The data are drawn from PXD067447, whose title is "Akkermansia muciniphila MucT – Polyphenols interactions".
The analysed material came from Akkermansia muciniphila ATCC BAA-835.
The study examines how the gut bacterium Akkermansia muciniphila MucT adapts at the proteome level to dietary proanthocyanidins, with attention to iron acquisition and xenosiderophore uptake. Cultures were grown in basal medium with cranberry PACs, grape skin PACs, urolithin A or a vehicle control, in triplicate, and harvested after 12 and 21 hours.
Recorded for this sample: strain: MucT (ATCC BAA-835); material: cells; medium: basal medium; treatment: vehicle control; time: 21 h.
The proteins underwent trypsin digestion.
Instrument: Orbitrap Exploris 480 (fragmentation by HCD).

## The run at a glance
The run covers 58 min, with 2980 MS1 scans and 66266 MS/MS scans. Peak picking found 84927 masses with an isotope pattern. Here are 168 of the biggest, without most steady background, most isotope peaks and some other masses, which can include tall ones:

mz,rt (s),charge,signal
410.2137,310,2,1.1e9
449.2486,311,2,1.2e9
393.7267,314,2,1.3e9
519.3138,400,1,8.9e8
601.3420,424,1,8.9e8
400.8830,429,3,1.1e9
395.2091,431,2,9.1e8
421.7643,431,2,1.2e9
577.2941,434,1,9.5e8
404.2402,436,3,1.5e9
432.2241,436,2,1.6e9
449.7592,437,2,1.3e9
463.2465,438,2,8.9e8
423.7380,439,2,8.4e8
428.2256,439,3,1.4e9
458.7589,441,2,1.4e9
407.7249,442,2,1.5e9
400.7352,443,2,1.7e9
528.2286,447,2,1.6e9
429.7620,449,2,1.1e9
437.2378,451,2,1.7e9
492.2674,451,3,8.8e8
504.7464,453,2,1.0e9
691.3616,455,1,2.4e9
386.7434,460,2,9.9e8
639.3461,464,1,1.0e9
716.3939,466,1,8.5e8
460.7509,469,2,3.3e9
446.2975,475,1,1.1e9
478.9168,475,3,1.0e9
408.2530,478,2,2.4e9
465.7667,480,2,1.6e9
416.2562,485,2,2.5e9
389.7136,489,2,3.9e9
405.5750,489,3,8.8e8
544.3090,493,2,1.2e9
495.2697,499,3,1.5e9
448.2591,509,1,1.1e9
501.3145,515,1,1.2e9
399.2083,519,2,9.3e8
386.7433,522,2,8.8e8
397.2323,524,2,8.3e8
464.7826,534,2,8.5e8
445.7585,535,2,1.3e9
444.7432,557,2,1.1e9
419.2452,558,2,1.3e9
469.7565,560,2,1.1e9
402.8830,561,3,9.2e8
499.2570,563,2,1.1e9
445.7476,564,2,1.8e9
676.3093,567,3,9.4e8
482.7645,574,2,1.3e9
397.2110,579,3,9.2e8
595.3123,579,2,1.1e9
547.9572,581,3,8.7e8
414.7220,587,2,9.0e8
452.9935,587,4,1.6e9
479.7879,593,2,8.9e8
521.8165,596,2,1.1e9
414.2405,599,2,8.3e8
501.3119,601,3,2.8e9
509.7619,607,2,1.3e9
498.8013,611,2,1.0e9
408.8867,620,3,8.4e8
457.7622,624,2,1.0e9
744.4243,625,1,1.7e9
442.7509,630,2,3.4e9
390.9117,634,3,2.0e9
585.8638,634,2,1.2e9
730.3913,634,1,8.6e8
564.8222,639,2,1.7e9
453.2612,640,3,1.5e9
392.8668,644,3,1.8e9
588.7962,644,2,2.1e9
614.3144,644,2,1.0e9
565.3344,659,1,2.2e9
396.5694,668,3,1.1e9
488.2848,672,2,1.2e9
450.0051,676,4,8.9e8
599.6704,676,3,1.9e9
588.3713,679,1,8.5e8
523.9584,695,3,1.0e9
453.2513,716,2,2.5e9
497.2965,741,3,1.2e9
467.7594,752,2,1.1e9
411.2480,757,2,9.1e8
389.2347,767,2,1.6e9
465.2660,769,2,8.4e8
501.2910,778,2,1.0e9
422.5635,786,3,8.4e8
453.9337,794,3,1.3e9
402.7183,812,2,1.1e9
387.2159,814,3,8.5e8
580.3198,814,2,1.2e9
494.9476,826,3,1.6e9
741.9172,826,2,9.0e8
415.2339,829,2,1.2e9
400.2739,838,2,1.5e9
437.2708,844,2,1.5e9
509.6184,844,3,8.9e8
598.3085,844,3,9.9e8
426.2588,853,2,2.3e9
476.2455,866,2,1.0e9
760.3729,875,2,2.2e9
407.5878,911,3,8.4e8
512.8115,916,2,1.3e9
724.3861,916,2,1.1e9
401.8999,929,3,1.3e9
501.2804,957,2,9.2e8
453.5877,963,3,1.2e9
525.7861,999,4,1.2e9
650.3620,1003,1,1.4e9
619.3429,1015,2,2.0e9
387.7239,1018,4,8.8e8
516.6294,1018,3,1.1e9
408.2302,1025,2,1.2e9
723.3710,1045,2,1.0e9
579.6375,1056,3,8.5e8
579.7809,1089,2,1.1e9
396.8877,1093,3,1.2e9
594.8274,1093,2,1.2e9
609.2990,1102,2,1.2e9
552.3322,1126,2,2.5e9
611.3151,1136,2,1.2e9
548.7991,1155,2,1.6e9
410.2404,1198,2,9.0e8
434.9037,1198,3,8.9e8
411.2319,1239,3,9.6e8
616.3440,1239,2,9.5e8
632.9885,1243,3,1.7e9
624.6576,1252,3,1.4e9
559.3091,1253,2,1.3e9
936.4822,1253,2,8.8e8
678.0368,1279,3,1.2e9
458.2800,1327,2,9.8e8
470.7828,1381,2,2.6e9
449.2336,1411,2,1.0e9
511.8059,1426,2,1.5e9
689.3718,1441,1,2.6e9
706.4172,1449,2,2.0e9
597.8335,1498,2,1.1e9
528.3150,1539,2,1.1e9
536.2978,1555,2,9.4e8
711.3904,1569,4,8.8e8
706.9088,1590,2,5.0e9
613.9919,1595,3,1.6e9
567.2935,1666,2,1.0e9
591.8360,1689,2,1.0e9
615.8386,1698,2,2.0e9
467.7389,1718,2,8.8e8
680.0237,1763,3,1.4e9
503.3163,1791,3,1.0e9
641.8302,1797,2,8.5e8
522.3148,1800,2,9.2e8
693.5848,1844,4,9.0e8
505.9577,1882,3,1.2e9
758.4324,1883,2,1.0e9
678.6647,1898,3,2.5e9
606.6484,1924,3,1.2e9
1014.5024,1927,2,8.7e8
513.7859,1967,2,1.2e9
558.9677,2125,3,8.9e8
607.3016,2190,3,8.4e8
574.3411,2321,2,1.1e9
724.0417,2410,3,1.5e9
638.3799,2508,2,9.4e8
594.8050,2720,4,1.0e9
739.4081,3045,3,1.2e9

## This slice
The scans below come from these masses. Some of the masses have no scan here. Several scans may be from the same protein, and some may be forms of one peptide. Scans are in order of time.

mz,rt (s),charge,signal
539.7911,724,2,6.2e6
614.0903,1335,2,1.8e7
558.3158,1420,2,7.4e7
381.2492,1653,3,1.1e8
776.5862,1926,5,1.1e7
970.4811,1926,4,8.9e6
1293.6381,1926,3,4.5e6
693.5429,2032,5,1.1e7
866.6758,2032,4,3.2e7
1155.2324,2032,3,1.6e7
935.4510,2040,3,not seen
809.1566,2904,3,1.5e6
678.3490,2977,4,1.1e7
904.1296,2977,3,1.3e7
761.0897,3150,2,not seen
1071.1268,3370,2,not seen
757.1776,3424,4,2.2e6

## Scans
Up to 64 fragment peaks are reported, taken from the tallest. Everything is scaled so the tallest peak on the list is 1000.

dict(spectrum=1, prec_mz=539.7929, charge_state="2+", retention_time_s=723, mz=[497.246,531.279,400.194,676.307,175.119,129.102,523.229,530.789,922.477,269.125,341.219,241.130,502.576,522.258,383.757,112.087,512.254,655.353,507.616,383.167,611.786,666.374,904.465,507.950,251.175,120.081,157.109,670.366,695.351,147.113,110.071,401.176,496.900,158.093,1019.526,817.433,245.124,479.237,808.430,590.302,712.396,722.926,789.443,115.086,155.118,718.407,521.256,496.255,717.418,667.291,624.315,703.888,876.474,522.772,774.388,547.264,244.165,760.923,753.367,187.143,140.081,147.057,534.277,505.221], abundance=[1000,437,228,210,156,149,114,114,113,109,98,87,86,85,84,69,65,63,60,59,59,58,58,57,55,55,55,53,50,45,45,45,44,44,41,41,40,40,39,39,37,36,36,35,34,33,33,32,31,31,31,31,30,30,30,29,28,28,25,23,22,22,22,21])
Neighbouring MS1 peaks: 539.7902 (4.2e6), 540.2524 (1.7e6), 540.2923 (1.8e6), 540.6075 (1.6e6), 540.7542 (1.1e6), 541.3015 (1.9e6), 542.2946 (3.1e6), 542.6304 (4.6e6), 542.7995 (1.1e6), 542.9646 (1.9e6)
Labelled peaks:
y1 +R: 175.12
y4 +SFS: 496.26
y6 +AG: 624.32
y7 +A: 695.35
y8 +I: 808.43
y9 +N: 922.48
b7: 670.37
b8 +F: 817.43
b9 +S: 904.47
y1-H2O: 157.11
y1-NH3: 158.09
y2-NH3: 245.12
a8: 789.44
a9: 876.47
precursor-H2O++: 530.79
precursor-NH3++: 531.28
R-NH3 immonium: 112.09
F immonium: 120.08
Call: RNIAAGSFSR, probability 0.99

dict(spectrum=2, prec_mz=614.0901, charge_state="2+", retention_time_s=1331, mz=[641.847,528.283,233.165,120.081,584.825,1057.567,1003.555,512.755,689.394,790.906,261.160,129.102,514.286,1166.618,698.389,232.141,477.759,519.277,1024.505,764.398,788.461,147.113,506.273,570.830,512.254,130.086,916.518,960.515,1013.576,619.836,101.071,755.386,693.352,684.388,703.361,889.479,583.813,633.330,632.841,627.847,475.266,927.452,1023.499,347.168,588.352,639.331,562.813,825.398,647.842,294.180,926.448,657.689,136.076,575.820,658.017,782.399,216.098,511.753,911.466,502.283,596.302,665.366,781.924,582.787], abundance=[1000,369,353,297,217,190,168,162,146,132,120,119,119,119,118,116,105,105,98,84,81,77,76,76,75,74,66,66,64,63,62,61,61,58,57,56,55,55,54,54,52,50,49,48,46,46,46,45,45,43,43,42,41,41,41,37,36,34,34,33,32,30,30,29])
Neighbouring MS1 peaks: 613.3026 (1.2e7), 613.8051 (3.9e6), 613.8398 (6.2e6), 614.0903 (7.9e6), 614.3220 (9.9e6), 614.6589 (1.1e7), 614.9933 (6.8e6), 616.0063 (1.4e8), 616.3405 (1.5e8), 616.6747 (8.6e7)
Labelled peaks: none made
Call: no peptide assigned
Some peaks fit a peptide that may have been co-isolated: FIASQQYSQVTLKDGR, 3+, precursor 614.33. Ions: y2 232.14, b2 261.16, y3 347.17, y4 475.27, y6 689.39, y7 788.46, y8 916.52, y9 1003.56, y10 1166.62

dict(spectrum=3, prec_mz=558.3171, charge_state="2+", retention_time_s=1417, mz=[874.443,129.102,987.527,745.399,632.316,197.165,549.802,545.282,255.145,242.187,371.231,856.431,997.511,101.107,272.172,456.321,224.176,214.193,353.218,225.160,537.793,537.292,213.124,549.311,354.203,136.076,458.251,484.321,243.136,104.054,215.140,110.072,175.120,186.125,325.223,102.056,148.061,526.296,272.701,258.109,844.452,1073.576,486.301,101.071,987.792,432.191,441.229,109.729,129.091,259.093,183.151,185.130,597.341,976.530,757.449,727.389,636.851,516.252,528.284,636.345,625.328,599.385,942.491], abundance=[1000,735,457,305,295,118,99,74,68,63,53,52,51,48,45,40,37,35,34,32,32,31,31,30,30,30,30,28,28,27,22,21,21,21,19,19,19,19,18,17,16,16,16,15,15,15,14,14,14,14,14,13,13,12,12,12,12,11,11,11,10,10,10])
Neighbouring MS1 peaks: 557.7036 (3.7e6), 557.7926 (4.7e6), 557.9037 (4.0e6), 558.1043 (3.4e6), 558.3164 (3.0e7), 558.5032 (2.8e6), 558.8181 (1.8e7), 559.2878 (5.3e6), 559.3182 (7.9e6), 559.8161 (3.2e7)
Labelled peaks:
y1 +R: 175.12
y2 +P: 272.17
y3 +W: 458.25
y4 +S: 545.28
y5 +S: 632.32
y6 +I: 745.40
y7 +E: 874.44
y8 +I: 987.53
b2 +KI: 242.19
b3 +E: 371.23
b7: 844.45
y2-NH3: 255.15
y3-NH3: 441.23
y6-H2O: 727.39
y7-H2O: 856.43
b2-H2O: 224.18
b2-NH3: 225.16
b3-H2O: 353.22
b3-NH3: 354.20
a1: 101.11
a2: 214.19
precursor-H2O++: 549.31
precursor-NH3++: 549.80
int IE-CO: 215.14
int IE: 243.14
E immonium: 102.06
Call: KIEISSWPR, probability 0.99

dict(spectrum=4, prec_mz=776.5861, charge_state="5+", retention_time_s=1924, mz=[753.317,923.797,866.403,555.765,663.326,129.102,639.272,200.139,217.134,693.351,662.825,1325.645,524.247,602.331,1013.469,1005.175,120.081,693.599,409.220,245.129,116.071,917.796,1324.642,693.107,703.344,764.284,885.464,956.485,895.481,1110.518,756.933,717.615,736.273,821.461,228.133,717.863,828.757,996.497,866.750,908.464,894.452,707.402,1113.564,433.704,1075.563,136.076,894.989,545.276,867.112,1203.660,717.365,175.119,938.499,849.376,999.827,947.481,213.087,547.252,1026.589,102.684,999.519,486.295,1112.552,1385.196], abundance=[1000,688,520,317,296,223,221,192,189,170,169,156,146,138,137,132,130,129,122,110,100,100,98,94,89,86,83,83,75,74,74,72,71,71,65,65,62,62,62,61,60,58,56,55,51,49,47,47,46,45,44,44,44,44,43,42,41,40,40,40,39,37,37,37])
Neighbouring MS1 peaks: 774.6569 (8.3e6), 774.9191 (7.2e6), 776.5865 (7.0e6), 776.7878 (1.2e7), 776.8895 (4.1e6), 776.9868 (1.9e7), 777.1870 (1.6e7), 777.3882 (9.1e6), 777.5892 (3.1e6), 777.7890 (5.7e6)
Labelled peaks:
y1 +R: 175.12
y3 +YA: 409.22
y4 +D: 524.25
y5 +D: 639.27
y6 +N: 753.32
y7 +I: 866.40
y7++: 433.70
y8 +F: 1013.47
y9 +P: 1110.52
y9++: 555.77
b5: 545.28
b7 +GT: 703.34
b10 +PFK: 1075.56
b11 +K: 1203.66
b11++: 602.33
b13++ +PI: 707.40
b14++ +V: 756.93
b15++ +E: 821.46
b16++ +F: 894.99
b17++ +S: 938.50
b22+++: 828.76
b24+++ +LG: 885.46
b25++ +D: 1385.20
b25+++: 923.80
b27+++ +PF: 1005.18
y7-NH3: 849.38
y9-NH3++: 547.25
int IN-CO: 200.14
int DP: 213.09
int PF-CO: 217.13
int IN: 228.13
int PF: 245.13
F immonium: 120.08
Y immonium: 136.08
Call: MGVKEGTPFKKPIVEFSYKDDSLGDPFINDDYAR, probability 0.99

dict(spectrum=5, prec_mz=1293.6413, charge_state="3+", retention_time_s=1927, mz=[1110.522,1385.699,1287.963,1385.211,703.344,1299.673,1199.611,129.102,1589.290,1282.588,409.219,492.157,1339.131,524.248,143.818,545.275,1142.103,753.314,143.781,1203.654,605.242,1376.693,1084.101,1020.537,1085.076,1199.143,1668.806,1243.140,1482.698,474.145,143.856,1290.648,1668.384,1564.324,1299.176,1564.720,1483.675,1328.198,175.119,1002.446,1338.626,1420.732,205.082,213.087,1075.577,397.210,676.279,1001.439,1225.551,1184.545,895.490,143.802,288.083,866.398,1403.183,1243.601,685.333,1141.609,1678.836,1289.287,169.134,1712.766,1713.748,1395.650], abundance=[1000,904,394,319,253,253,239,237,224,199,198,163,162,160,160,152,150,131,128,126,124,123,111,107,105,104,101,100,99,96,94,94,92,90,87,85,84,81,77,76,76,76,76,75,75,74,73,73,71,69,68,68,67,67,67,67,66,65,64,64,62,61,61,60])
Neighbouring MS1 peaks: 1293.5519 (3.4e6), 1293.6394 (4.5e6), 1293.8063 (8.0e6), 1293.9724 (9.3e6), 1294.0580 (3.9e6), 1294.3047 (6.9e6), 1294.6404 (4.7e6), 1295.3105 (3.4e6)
Same neutral mass as scan 4, in a different charge state and at about the same time. Shared peaks include scan 4's b11, b25++, y1, y3, y4, y6, y7 and y9.
Labelled peaks:
y1 +R: 175.12
y3 +YA: 409.22
y4 +D: 524.25
y6 +ND: 753.31
y7 +I: 866.40
y9 +PF: 1110.52
y10 +D: 1225.55
y11 +G: 1282.59
y12 +L: 1395.65
y13 +S: 1482.70
y15 +DD: 1712.77
y17++ +YK: 1002.45
y23++: 1338.63
b5: 545.28
b7 +GT: 703.34
b10 +PFK: 1075.58
b11 +K: 1203.65
b19++: 1084.10
b20++ +D: 1141.61
b23++ +DSL: 1299.18
b25++ +GD: 1385.21
b7-H2O: 685.33
b23-NH3++: 1290.65
b25-NH3++: 1376.69
precursor-NH3+++: 1287.96
int DP: 213.09
b20++ iso1: 1142.10
b23++ iso1: 1299.67
y23++ iso1: 1339.13
Call: MGVKEGTPFKKPIVEFSYKDDSLGDPFINDDYAR, probability 0.99

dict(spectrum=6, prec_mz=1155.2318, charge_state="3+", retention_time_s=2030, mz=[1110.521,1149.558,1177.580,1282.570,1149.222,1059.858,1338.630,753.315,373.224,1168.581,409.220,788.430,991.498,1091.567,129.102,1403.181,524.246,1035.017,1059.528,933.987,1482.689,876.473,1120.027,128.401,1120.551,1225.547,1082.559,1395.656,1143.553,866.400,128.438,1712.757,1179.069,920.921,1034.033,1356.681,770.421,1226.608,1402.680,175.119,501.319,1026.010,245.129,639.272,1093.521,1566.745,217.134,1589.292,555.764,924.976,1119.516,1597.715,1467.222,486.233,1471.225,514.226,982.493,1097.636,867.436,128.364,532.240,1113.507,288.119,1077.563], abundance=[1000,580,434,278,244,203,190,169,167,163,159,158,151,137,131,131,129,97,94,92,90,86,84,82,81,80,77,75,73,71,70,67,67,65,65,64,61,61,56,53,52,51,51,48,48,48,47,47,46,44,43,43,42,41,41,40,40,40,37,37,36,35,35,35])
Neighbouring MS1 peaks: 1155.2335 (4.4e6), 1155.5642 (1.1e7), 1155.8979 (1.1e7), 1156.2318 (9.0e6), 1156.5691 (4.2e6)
Relative to scan 4, the neutral mass is about 415.22 Da lighter. Recurring here: scan 4's y1, y3, y4, y5, y6, y7, y9 and y9++. Moved by the same mass, divided by the ion's charge: scan 4's b7 to 288.12 (b3 here), b11 to 788.43 (b7 here), b25++ to 1177.58 (b21++ here).
Labelled peaks:
y1 +R: 175.12
y3 +YA: 409.22
y4 +D: 524.25
y5 +D: 639.27
y6 +N: 753.32
y7 +I: 866.40
y9 +PF: 1110.52
y9++: 555.76
y10 +D: 1225.55
y11 +G: 1282.57
y12 +L: 1395.66
y13 +S: 1482.69
y14 +D: 1597.72
y16++ +KD: 920.92
y23++: 1338.63
y24++ +K: 1402.68
y27+++ +PFK: 1059.53
b3 +EGT: 288.12
b5 +PF: 532.24
b7 +KK: 788.43
b10 +PIV: 1097.64
b15++: 876.47
b16++ +D: 933.99
b17++ +D: 991.50
b18++ +S: 1035.02
b19++ +L: 1091.57
b21++ +GD: 1177.58
b5-H2O: 514.23
b7-H2O: 770.42
b16-H2O++: 924.98
b17-H2O++: 982.49
b18-H2O++: 1026.01
b19-H2O++: 1082.56
b21-H2O++: 1168.58
precursor-H2O+++: 1149.22
precursor-NH3+++: 1149.56
int PF-CO: 217.13
int PF: 245.13
int PFK: 373.22
int PFKK: 501.32
y27+++ iso1: 1059.86
y24++ iso1: 1403.18
Call: EGTPFKKPIVEFSYKDDSLGDPFINDDYAR, probability 0.99

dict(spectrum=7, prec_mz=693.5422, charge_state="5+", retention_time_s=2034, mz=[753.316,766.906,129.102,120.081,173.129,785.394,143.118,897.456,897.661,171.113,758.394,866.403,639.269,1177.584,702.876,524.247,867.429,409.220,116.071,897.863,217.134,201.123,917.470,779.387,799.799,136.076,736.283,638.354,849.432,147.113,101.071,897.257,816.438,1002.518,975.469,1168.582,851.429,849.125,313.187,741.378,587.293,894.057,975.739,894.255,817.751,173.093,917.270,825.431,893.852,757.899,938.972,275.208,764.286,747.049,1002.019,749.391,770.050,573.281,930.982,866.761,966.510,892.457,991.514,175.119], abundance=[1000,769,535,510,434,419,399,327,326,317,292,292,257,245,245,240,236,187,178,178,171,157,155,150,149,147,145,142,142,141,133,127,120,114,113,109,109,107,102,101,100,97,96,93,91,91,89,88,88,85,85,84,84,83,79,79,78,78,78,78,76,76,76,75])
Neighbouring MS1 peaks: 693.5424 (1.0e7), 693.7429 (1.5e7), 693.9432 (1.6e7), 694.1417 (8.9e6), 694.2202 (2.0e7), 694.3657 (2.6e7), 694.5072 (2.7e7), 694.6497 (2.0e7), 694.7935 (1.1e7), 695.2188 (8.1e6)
Same neutral mass as scan 6, at another charge and at about the same time. The peaks in common include scan 6's b21++, y1, y3, y4, y5, y6 and y7.
Labelled peaks:
y1 +R: 175.12
y3 +YA: 409.22
y4 +D: 524.25
y5 +D: 639.27
y6 +N: 753.32
y7 +I: 866.40
b20+++: 747.05
b21++ +D: 1177.58
b21+++: 785.39
b23+++ +PF: 866.76
y6-NH3: 736.28
b21-H2O++: 1168.58
F immonium: 120.08
Y immonium: 136.08
Call: EGTPFKKPIVEFSYKDDSLGDPFINDDYAR, probability 0.90

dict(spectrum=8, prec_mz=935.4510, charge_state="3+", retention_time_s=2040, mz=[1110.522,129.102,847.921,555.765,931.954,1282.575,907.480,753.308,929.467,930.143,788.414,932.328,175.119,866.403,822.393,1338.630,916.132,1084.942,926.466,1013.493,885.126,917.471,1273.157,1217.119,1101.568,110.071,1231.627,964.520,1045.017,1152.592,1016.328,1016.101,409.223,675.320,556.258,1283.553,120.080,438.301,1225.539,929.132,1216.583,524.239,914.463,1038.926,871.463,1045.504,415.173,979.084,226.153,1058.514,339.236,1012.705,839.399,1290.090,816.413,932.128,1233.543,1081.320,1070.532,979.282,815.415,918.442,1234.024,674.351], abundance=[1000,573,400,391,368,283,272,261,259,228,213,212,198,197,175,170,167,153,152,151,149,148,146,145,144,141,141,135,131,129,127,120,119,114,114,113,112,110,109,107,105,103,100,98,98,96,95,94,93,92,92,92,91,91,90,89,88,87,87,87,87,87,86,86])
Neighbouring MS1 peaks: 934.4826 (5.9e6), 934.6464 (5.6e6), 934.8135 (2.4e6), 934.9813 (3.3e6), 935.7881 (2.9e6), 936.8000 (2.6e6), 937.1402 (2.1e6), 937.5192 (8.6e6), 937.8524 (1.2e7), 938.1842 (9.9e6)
Against scan 6, the neutral mass is about 659.34 Da lighter. Shared peaks include scan 6's y4, y6, y7, y9, y9++, y10, y11 and y23++. Shifted by that mass, divided by the ion's charge: scan 6's b10 to 438.30 (b4 here), b21++ to 847.92 (b15++ here).
Labelled peaks:
y1 +R: 175.12
y3 +YA: 409.22
y4 +D: 524.24
y6 +ND: 753.31
y7 +I: 866.40
y9 +PF: 1110.52
y9++: 555.77
y10 +D: 1225.54
y11 +G: 1282.58
y21++: 1233.54
y22++ +I: 1290.09
y23++ +P: 1338.63
b2 +KP: 226.15
b3 +I: 339.24
b4 +V: 438.30
b8: 964.52
b15++: 847.92
b15-NH3++: 839.40
F immonium: 120.08
Call: KPIVEFSYKDDSLGDPFINDDYAR, probability 0.99

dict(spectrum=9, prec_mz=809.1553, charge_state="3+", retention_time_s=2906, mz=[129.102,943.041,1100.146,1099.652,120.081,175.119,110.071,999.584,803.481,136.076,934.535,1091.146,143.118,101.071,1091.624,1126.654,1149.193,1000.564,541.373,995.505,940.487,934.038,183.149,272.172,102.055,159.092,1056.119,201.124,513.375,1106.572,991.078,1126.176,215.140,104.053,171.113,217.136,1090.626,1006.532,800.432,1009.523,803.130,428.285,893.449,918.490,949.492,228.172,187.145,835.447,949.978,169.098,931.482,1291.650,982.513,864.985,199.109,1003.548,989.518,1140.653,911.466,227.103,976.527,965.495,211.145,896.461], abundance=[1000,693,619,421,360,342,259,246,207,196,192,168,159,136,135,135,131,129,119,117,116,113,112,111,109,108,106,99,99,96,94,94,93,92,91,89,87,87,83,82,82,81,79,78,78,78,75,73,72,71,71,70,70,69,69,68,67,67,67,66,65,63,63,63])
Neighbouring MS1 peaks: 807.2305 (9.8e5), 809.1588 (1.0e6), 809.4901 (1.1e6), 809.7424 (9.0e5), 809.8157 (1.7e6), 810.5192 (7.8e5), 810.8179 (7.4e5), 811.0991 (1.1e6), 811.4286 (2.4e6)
Labelled peaks:
y1 +R: 175.12
y17++: 943.04
y18++ +L: 999.58
y19++ +I: 1056.12
y20++ +S: 1099.65
y21++ +V: 1149.19
b2 +KV: 228.17
b4 +SI: 428.29
b5 +L: 541.37
b21++: 1126.18
y17-H2O++: 934.04
y17-NH3++: 934.54
y18-NH3++: 991.08
y20-H2O++: 1090.63
y20-NH3++: 1091.15
y21-NH3++: 1140.65
b2-NH3: 211.15
a5: 513.38
precursor-NH3+++: 803.48
E immonium: 102.06
F immonium: 120.08
y20++ iso1: 1100.15
Call: KVSILPLEVIVRNIAAGSFSRR, probability 0.90

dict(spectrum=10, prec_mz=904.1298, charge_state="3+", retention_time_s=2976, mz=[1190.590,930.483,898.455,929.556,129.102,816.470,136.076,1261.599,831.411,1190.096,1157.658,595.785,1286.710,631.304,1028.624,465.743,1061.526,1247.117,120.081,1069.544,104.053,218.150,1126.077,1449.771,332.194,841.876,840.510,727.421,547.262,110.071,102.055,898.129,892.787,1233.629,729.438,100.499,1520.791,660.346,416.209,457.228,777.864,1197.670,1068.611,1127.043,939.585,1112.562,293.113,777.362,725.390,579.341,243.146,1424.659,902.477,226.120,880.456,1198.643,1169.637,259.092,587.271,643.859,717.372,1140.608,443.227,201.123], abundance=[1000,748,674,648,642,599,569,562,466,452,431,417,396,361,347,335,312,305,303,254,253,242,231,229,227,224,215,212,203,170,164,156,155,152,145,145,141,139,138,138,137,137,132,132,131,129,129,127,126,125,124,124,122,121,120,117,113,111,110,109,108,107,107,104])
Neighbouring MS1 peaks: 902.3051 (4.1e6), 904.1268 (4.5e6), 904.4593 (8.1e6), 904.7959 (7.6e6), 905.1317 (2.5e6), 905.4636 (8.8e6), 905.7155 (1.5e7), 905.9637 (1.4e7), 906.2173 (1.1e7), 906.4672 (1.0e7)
Labelled peaks:
y2 +KA: 218.15
y3 +N: 332.19
y6 +RLQ: 729.44
y7 +S: 816.47
y8 +L: 929.56
y9 +V: 1028.62
y10 +E: 1157.66
y10++: 579.34
y11 +E: 1286.71
y11++: 643.86
y12 +Y: 1449.77
y12++: 725.39
b4: 547.26
b5 +L: 660.35
b6 +G: 717.37
b7 +N: 831.41
b7++: 416.21
b8 +V: 930.48
b8++: 465.74
b9 +M: 1061.53
b10++ +E: 595.79
b11 +A: 1261.60
b11++: 631.30
b12 +Y: 1424.66
b13++ +E: 777.36
b14++ +E: 841.88
b19++: 1126.08
b20++ +Q: 1190.10
b21++ +N: 1247.12
y2-NH3: 201.12
y4-NH3: 443.23
b8-NH3++: 457.23
b10-NH3++: 587.27
precursor-H2O+++: 898.13
precursor-NH3+++: 898.46
int NK: 243.15
int EE: 259.09
int YE: 293.11
E immonium: 102.06
M immonium: 104.05
F immonium: 120.08
Y immonium: 136.08
b13++ iso1: 777.86
b20++ iso1: 1190.59
Call: FRQDLGNVMEAYEEVLSRLQNKA, probability 0.99

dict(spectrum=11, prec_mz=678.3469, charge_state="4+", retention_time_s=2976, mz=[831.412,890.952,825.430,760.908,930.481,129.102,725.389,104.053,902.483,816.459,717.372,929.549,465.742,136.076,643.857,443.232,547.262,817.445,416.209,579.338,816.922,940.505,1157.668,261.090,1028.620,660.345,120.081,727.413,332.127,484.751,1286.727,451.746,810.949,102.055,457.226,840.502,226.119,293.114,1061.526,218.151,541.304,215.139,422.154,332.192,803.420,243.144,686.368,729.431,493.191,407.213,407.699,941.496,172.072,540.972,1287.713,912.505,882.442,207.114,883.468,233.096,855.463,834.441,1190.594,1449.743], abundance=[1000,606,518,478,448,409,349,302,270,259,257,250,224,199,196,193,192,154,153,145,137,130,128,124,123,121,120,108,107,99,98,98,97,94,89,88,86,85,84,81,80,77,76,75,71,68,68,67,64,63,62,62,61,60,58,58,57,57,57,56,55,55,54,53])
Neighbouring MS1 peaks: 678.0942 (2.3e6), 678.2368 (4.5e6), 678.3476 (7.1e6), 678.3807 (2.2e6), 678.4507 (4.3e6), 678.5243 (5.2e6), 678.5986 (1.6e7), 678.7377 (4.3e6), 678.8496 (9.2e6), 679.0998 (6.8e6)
Same neutral mass as scan 10, in a different charge state and at about the same time. The peaks in common include that scan's y7, y8, y9, y10, y10++, y11, y11++ and y12++.
Labelled peaks:
y2 +KA: 218.15
y3 +N: 332.19
y6 +RLQ: 729.43
y7 +S: 816.46
y8 +L: 929.55
y9 +V: 1028.62
y10 +E: 1157.67
y10++: 579.34
y11 +E: 1286.73
y11++: 643.86
y12++ +Y: 725.39
y13++ +A: 760.91
y14++ +E: 825.43
y15++ +M: 890.95
b4: 547.26
b5 +L: 660.35
b6 +G: 717.37
b7 +N: 831.41
b7++: 416.21
b8 +V: 930.48
b8++: 465.74
b9 +M: 1061.53
y4-NH3: 443.23
y14-NH3++: 816.92
y15-NH3++: 882.44
b7-NH3++: 407.70
b8-NH3++: 457.23
a7: 803.42
a8: 902.48
int GN: 172.07
int ME-CO: 233.10
int NK: 243.14
int ME: 261.09
int YE: 293.11
int MEA: 332.13
int YEE: 422.15
int EAYE: 493.19
E immonium: 102.06
M immonium: 104.05
F immonium: 120.08
Y immonium: 136.08
Call: FRQDLGNVMEAYEEVLSRLQNKA, probability 0.99

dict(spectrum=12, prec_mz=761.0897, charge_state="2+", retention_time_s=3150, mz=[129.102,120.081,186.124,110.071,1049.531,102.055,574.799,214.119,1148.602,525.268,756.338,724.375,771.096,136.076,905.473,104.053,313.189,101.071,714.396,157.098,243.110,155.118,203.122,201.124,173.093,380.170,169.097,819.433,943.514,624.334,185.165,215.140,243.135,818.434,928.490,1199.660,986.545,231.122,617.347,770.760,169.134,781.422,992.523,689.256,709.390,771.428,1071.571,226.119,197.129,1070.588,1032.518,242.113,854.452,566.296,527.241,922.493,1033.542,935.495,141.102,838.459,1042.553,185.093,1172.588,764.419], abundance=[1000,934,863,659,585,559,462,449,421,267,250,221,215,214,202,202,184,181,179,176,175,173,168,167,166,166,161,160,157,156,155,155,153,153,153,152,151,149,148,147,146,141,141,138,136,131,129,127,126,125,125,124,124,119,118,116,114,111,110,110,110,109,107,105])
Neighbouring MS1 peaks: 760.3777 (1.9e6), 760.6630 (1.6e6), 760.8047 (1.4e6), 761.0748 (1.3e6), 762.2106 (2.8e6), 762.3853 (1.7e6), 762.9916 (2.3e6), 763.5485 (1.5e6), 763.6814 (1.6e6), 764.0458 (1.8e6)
Labelled peaks: none made
Call: no confident match

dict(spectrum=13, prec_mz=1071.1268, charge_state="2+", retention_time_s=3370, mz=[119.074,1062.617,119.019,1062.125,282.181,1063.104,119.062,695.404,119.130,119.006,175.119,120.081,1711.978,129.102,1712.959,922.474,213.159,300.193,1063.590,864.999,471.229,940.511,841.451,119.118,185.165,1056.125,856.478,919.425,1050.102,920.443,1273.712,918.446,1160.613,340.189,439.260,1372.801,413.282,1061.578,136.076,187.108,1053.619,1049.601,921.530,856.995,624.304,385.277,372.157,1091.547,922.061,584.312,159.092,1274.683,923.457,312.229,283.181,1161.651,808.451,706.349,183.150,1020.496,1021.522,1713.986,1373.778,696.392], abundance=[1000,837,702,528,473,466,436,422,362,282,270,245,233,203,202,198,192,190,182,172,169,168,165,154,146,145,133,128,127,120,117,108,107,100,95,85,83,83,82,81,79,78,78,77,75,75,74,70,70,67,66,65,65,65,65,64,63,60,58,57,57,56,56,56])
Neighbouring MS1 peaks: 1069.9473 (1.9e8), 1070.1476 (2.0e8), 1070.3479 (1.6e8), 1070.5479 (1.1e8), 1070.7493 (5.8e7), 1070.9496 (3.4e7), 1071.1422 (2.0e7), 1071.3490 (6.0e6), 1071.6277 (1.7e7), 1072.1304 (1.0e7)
Compared with scan 1, the neutral mass is about 1062.67 Da heavier. Recurring here: scan 1's y1, y6 and y9.
Labelled peaks:
y1 +R: 175.12
y6: 624.30
y9 +NIA: 922.47
y13++: 695.40
y16++ +PLE: 865.00
y17++ +L: 921.53
b2 +VS: 187.11
b3 +I: 300.19
b4 +L: 413.28
y11-NH3: 1160.61
y12-NH3: 1273.71
y16-NH3: 1711.98
y16-NH3++: 856.48
b3-H2O: 282.18
precursor-H2O++: 1062.13
precursor-NH3++: 1062.62
int VIV: 312.23
int PLE: 340.19
F immonium: 120.08
Call: VSILPLEVIVRNIAAGSFSR, probability 0.90

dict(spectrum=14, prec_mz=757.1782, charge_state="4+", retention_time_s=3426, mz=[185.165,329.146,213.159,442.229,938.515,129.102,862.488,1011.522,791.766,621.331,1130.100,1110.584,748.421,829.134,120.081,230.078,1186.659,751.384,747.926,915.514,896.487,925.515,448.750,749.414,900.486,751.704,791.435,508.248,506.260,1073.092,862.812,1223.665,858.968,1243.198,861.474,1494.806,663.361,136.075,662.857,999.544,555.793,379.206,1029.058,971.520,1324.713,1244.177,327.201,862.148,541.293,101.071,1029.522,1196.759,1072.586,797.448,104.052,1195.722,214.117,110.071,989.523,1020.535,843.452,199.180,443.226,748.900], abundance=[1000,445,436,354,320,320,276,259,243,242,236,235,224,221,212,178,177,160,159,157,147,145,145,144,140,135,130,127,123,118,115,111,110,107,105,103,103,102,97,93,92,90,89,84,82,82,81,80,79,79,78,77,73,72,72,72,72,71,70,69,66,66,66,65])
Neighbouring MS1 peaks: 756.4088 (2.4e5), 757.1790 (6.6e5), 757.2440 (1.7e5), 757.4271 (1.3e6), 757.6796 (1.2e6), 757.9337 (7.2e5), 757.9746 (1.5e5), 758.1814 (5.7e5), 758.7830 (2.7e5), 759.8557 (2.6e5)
Labelled peaks:
y3 +FGR: 379.21
y4 +E: 508.25
y5 +I: 621.33
y6 +K: 749.41
y7 +F: 896.49
y7++: 448.75
y8 +D: 1011.52
y8++: 506.26
y9 +V: 1110.58
y9++: 555.79
y10 +L: 1223.67
y11 +T: 1324.71
y11++: 662.86
y13 +GL: 1494.81
y13++: 747.93
y14++ +V: 797.45
y15++ +Q: 861.47
y16++ +K: 925.52
y18++ +FF: 1072.59
y19++ +D: 1130.10
y20++ +I: 1186.66
y20+++: 791.44
y21++ +L: 1243.20
y21+++: 829.13
y22+++ +V: 862.15
y23+++ +D: 900.49
y24+++ +N: 938.52
y25+++ +V: 971.52
b2 +IV: 213.16
b3 +N: 327.20
b4 +D: 442.23
b5 +V: 541.29
b18-NH3++: 999.54
a2: 185.17
int VN: 214.12
Q immonium: 101.07
F immonium: 120.08
y11++ iso1: 663.36
y20+++ iso1: 791.77
y18++ iso1: 1073.09
Call: IVNDVLIDFFKQVGLTLVDFKIEFGR, probability 0.99

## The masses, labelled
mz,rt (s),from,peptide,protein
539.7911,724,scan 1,RNIAAGSFSR,purC
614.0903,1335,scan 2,unknown,-
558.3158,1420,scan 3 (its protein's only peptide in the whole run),KIEISSWPR,Chloramphenicol acetyltransferase (B2UMW6) (rests on one peptide)
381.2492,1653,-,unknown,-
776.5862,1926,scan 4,MGVKEGTPFKKPIVEFSYKDDSLGDPFINDDYAR,purC
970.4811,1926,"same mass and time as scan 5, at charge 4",MGVKEGTPFKKPIVEFSYKDDSLGDPFINDDYAR,purC
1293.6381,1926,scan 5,MGVKEGTPFKKPIVEFSYKDDSLGDPFINDDYAR,purC
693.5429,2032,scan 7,EGTPFKKPIVEFSYKDDSLGDPFINDDYAR,purC
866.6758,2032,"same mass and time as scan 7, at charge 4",EGTPFKKPIVEFSYKDDSLGDPFINDDYAR,purC
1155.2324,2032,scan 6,EGTPFKKPIVEFSYKDDSLGDPFINDDYAR,purC
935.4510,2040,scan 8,KPIVEFSYKDDSLGDPFINDDYAR,purC
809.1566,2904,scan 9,KVSILPLEVIVRNIAAGSFSRR,purC
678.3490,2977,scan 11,FRQDLGNVMEAYEEVLSRLQNKA,purC
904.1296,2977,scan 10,FRQDLGNVMEAYEEVLSRLQNKA,purC
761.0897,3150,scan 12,unknown,-
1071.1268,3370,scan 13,VSILPLEVIVRNIAAGSFSR,purC
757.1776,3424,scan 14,IVNDVLIDFFKQVGLTLVDFKIEFGR,purC

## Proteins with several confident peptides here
- Scans 1, 4, 5, 6, 7, 8, 9, 10, 11, 13 and 14: 8 peptides of Phosphoribosylaminoimidazole-succinocarboxamide synthase (purC, B2UP00). These scans cover residues 80-135, 154-179 and 214-236 of its 236 residues.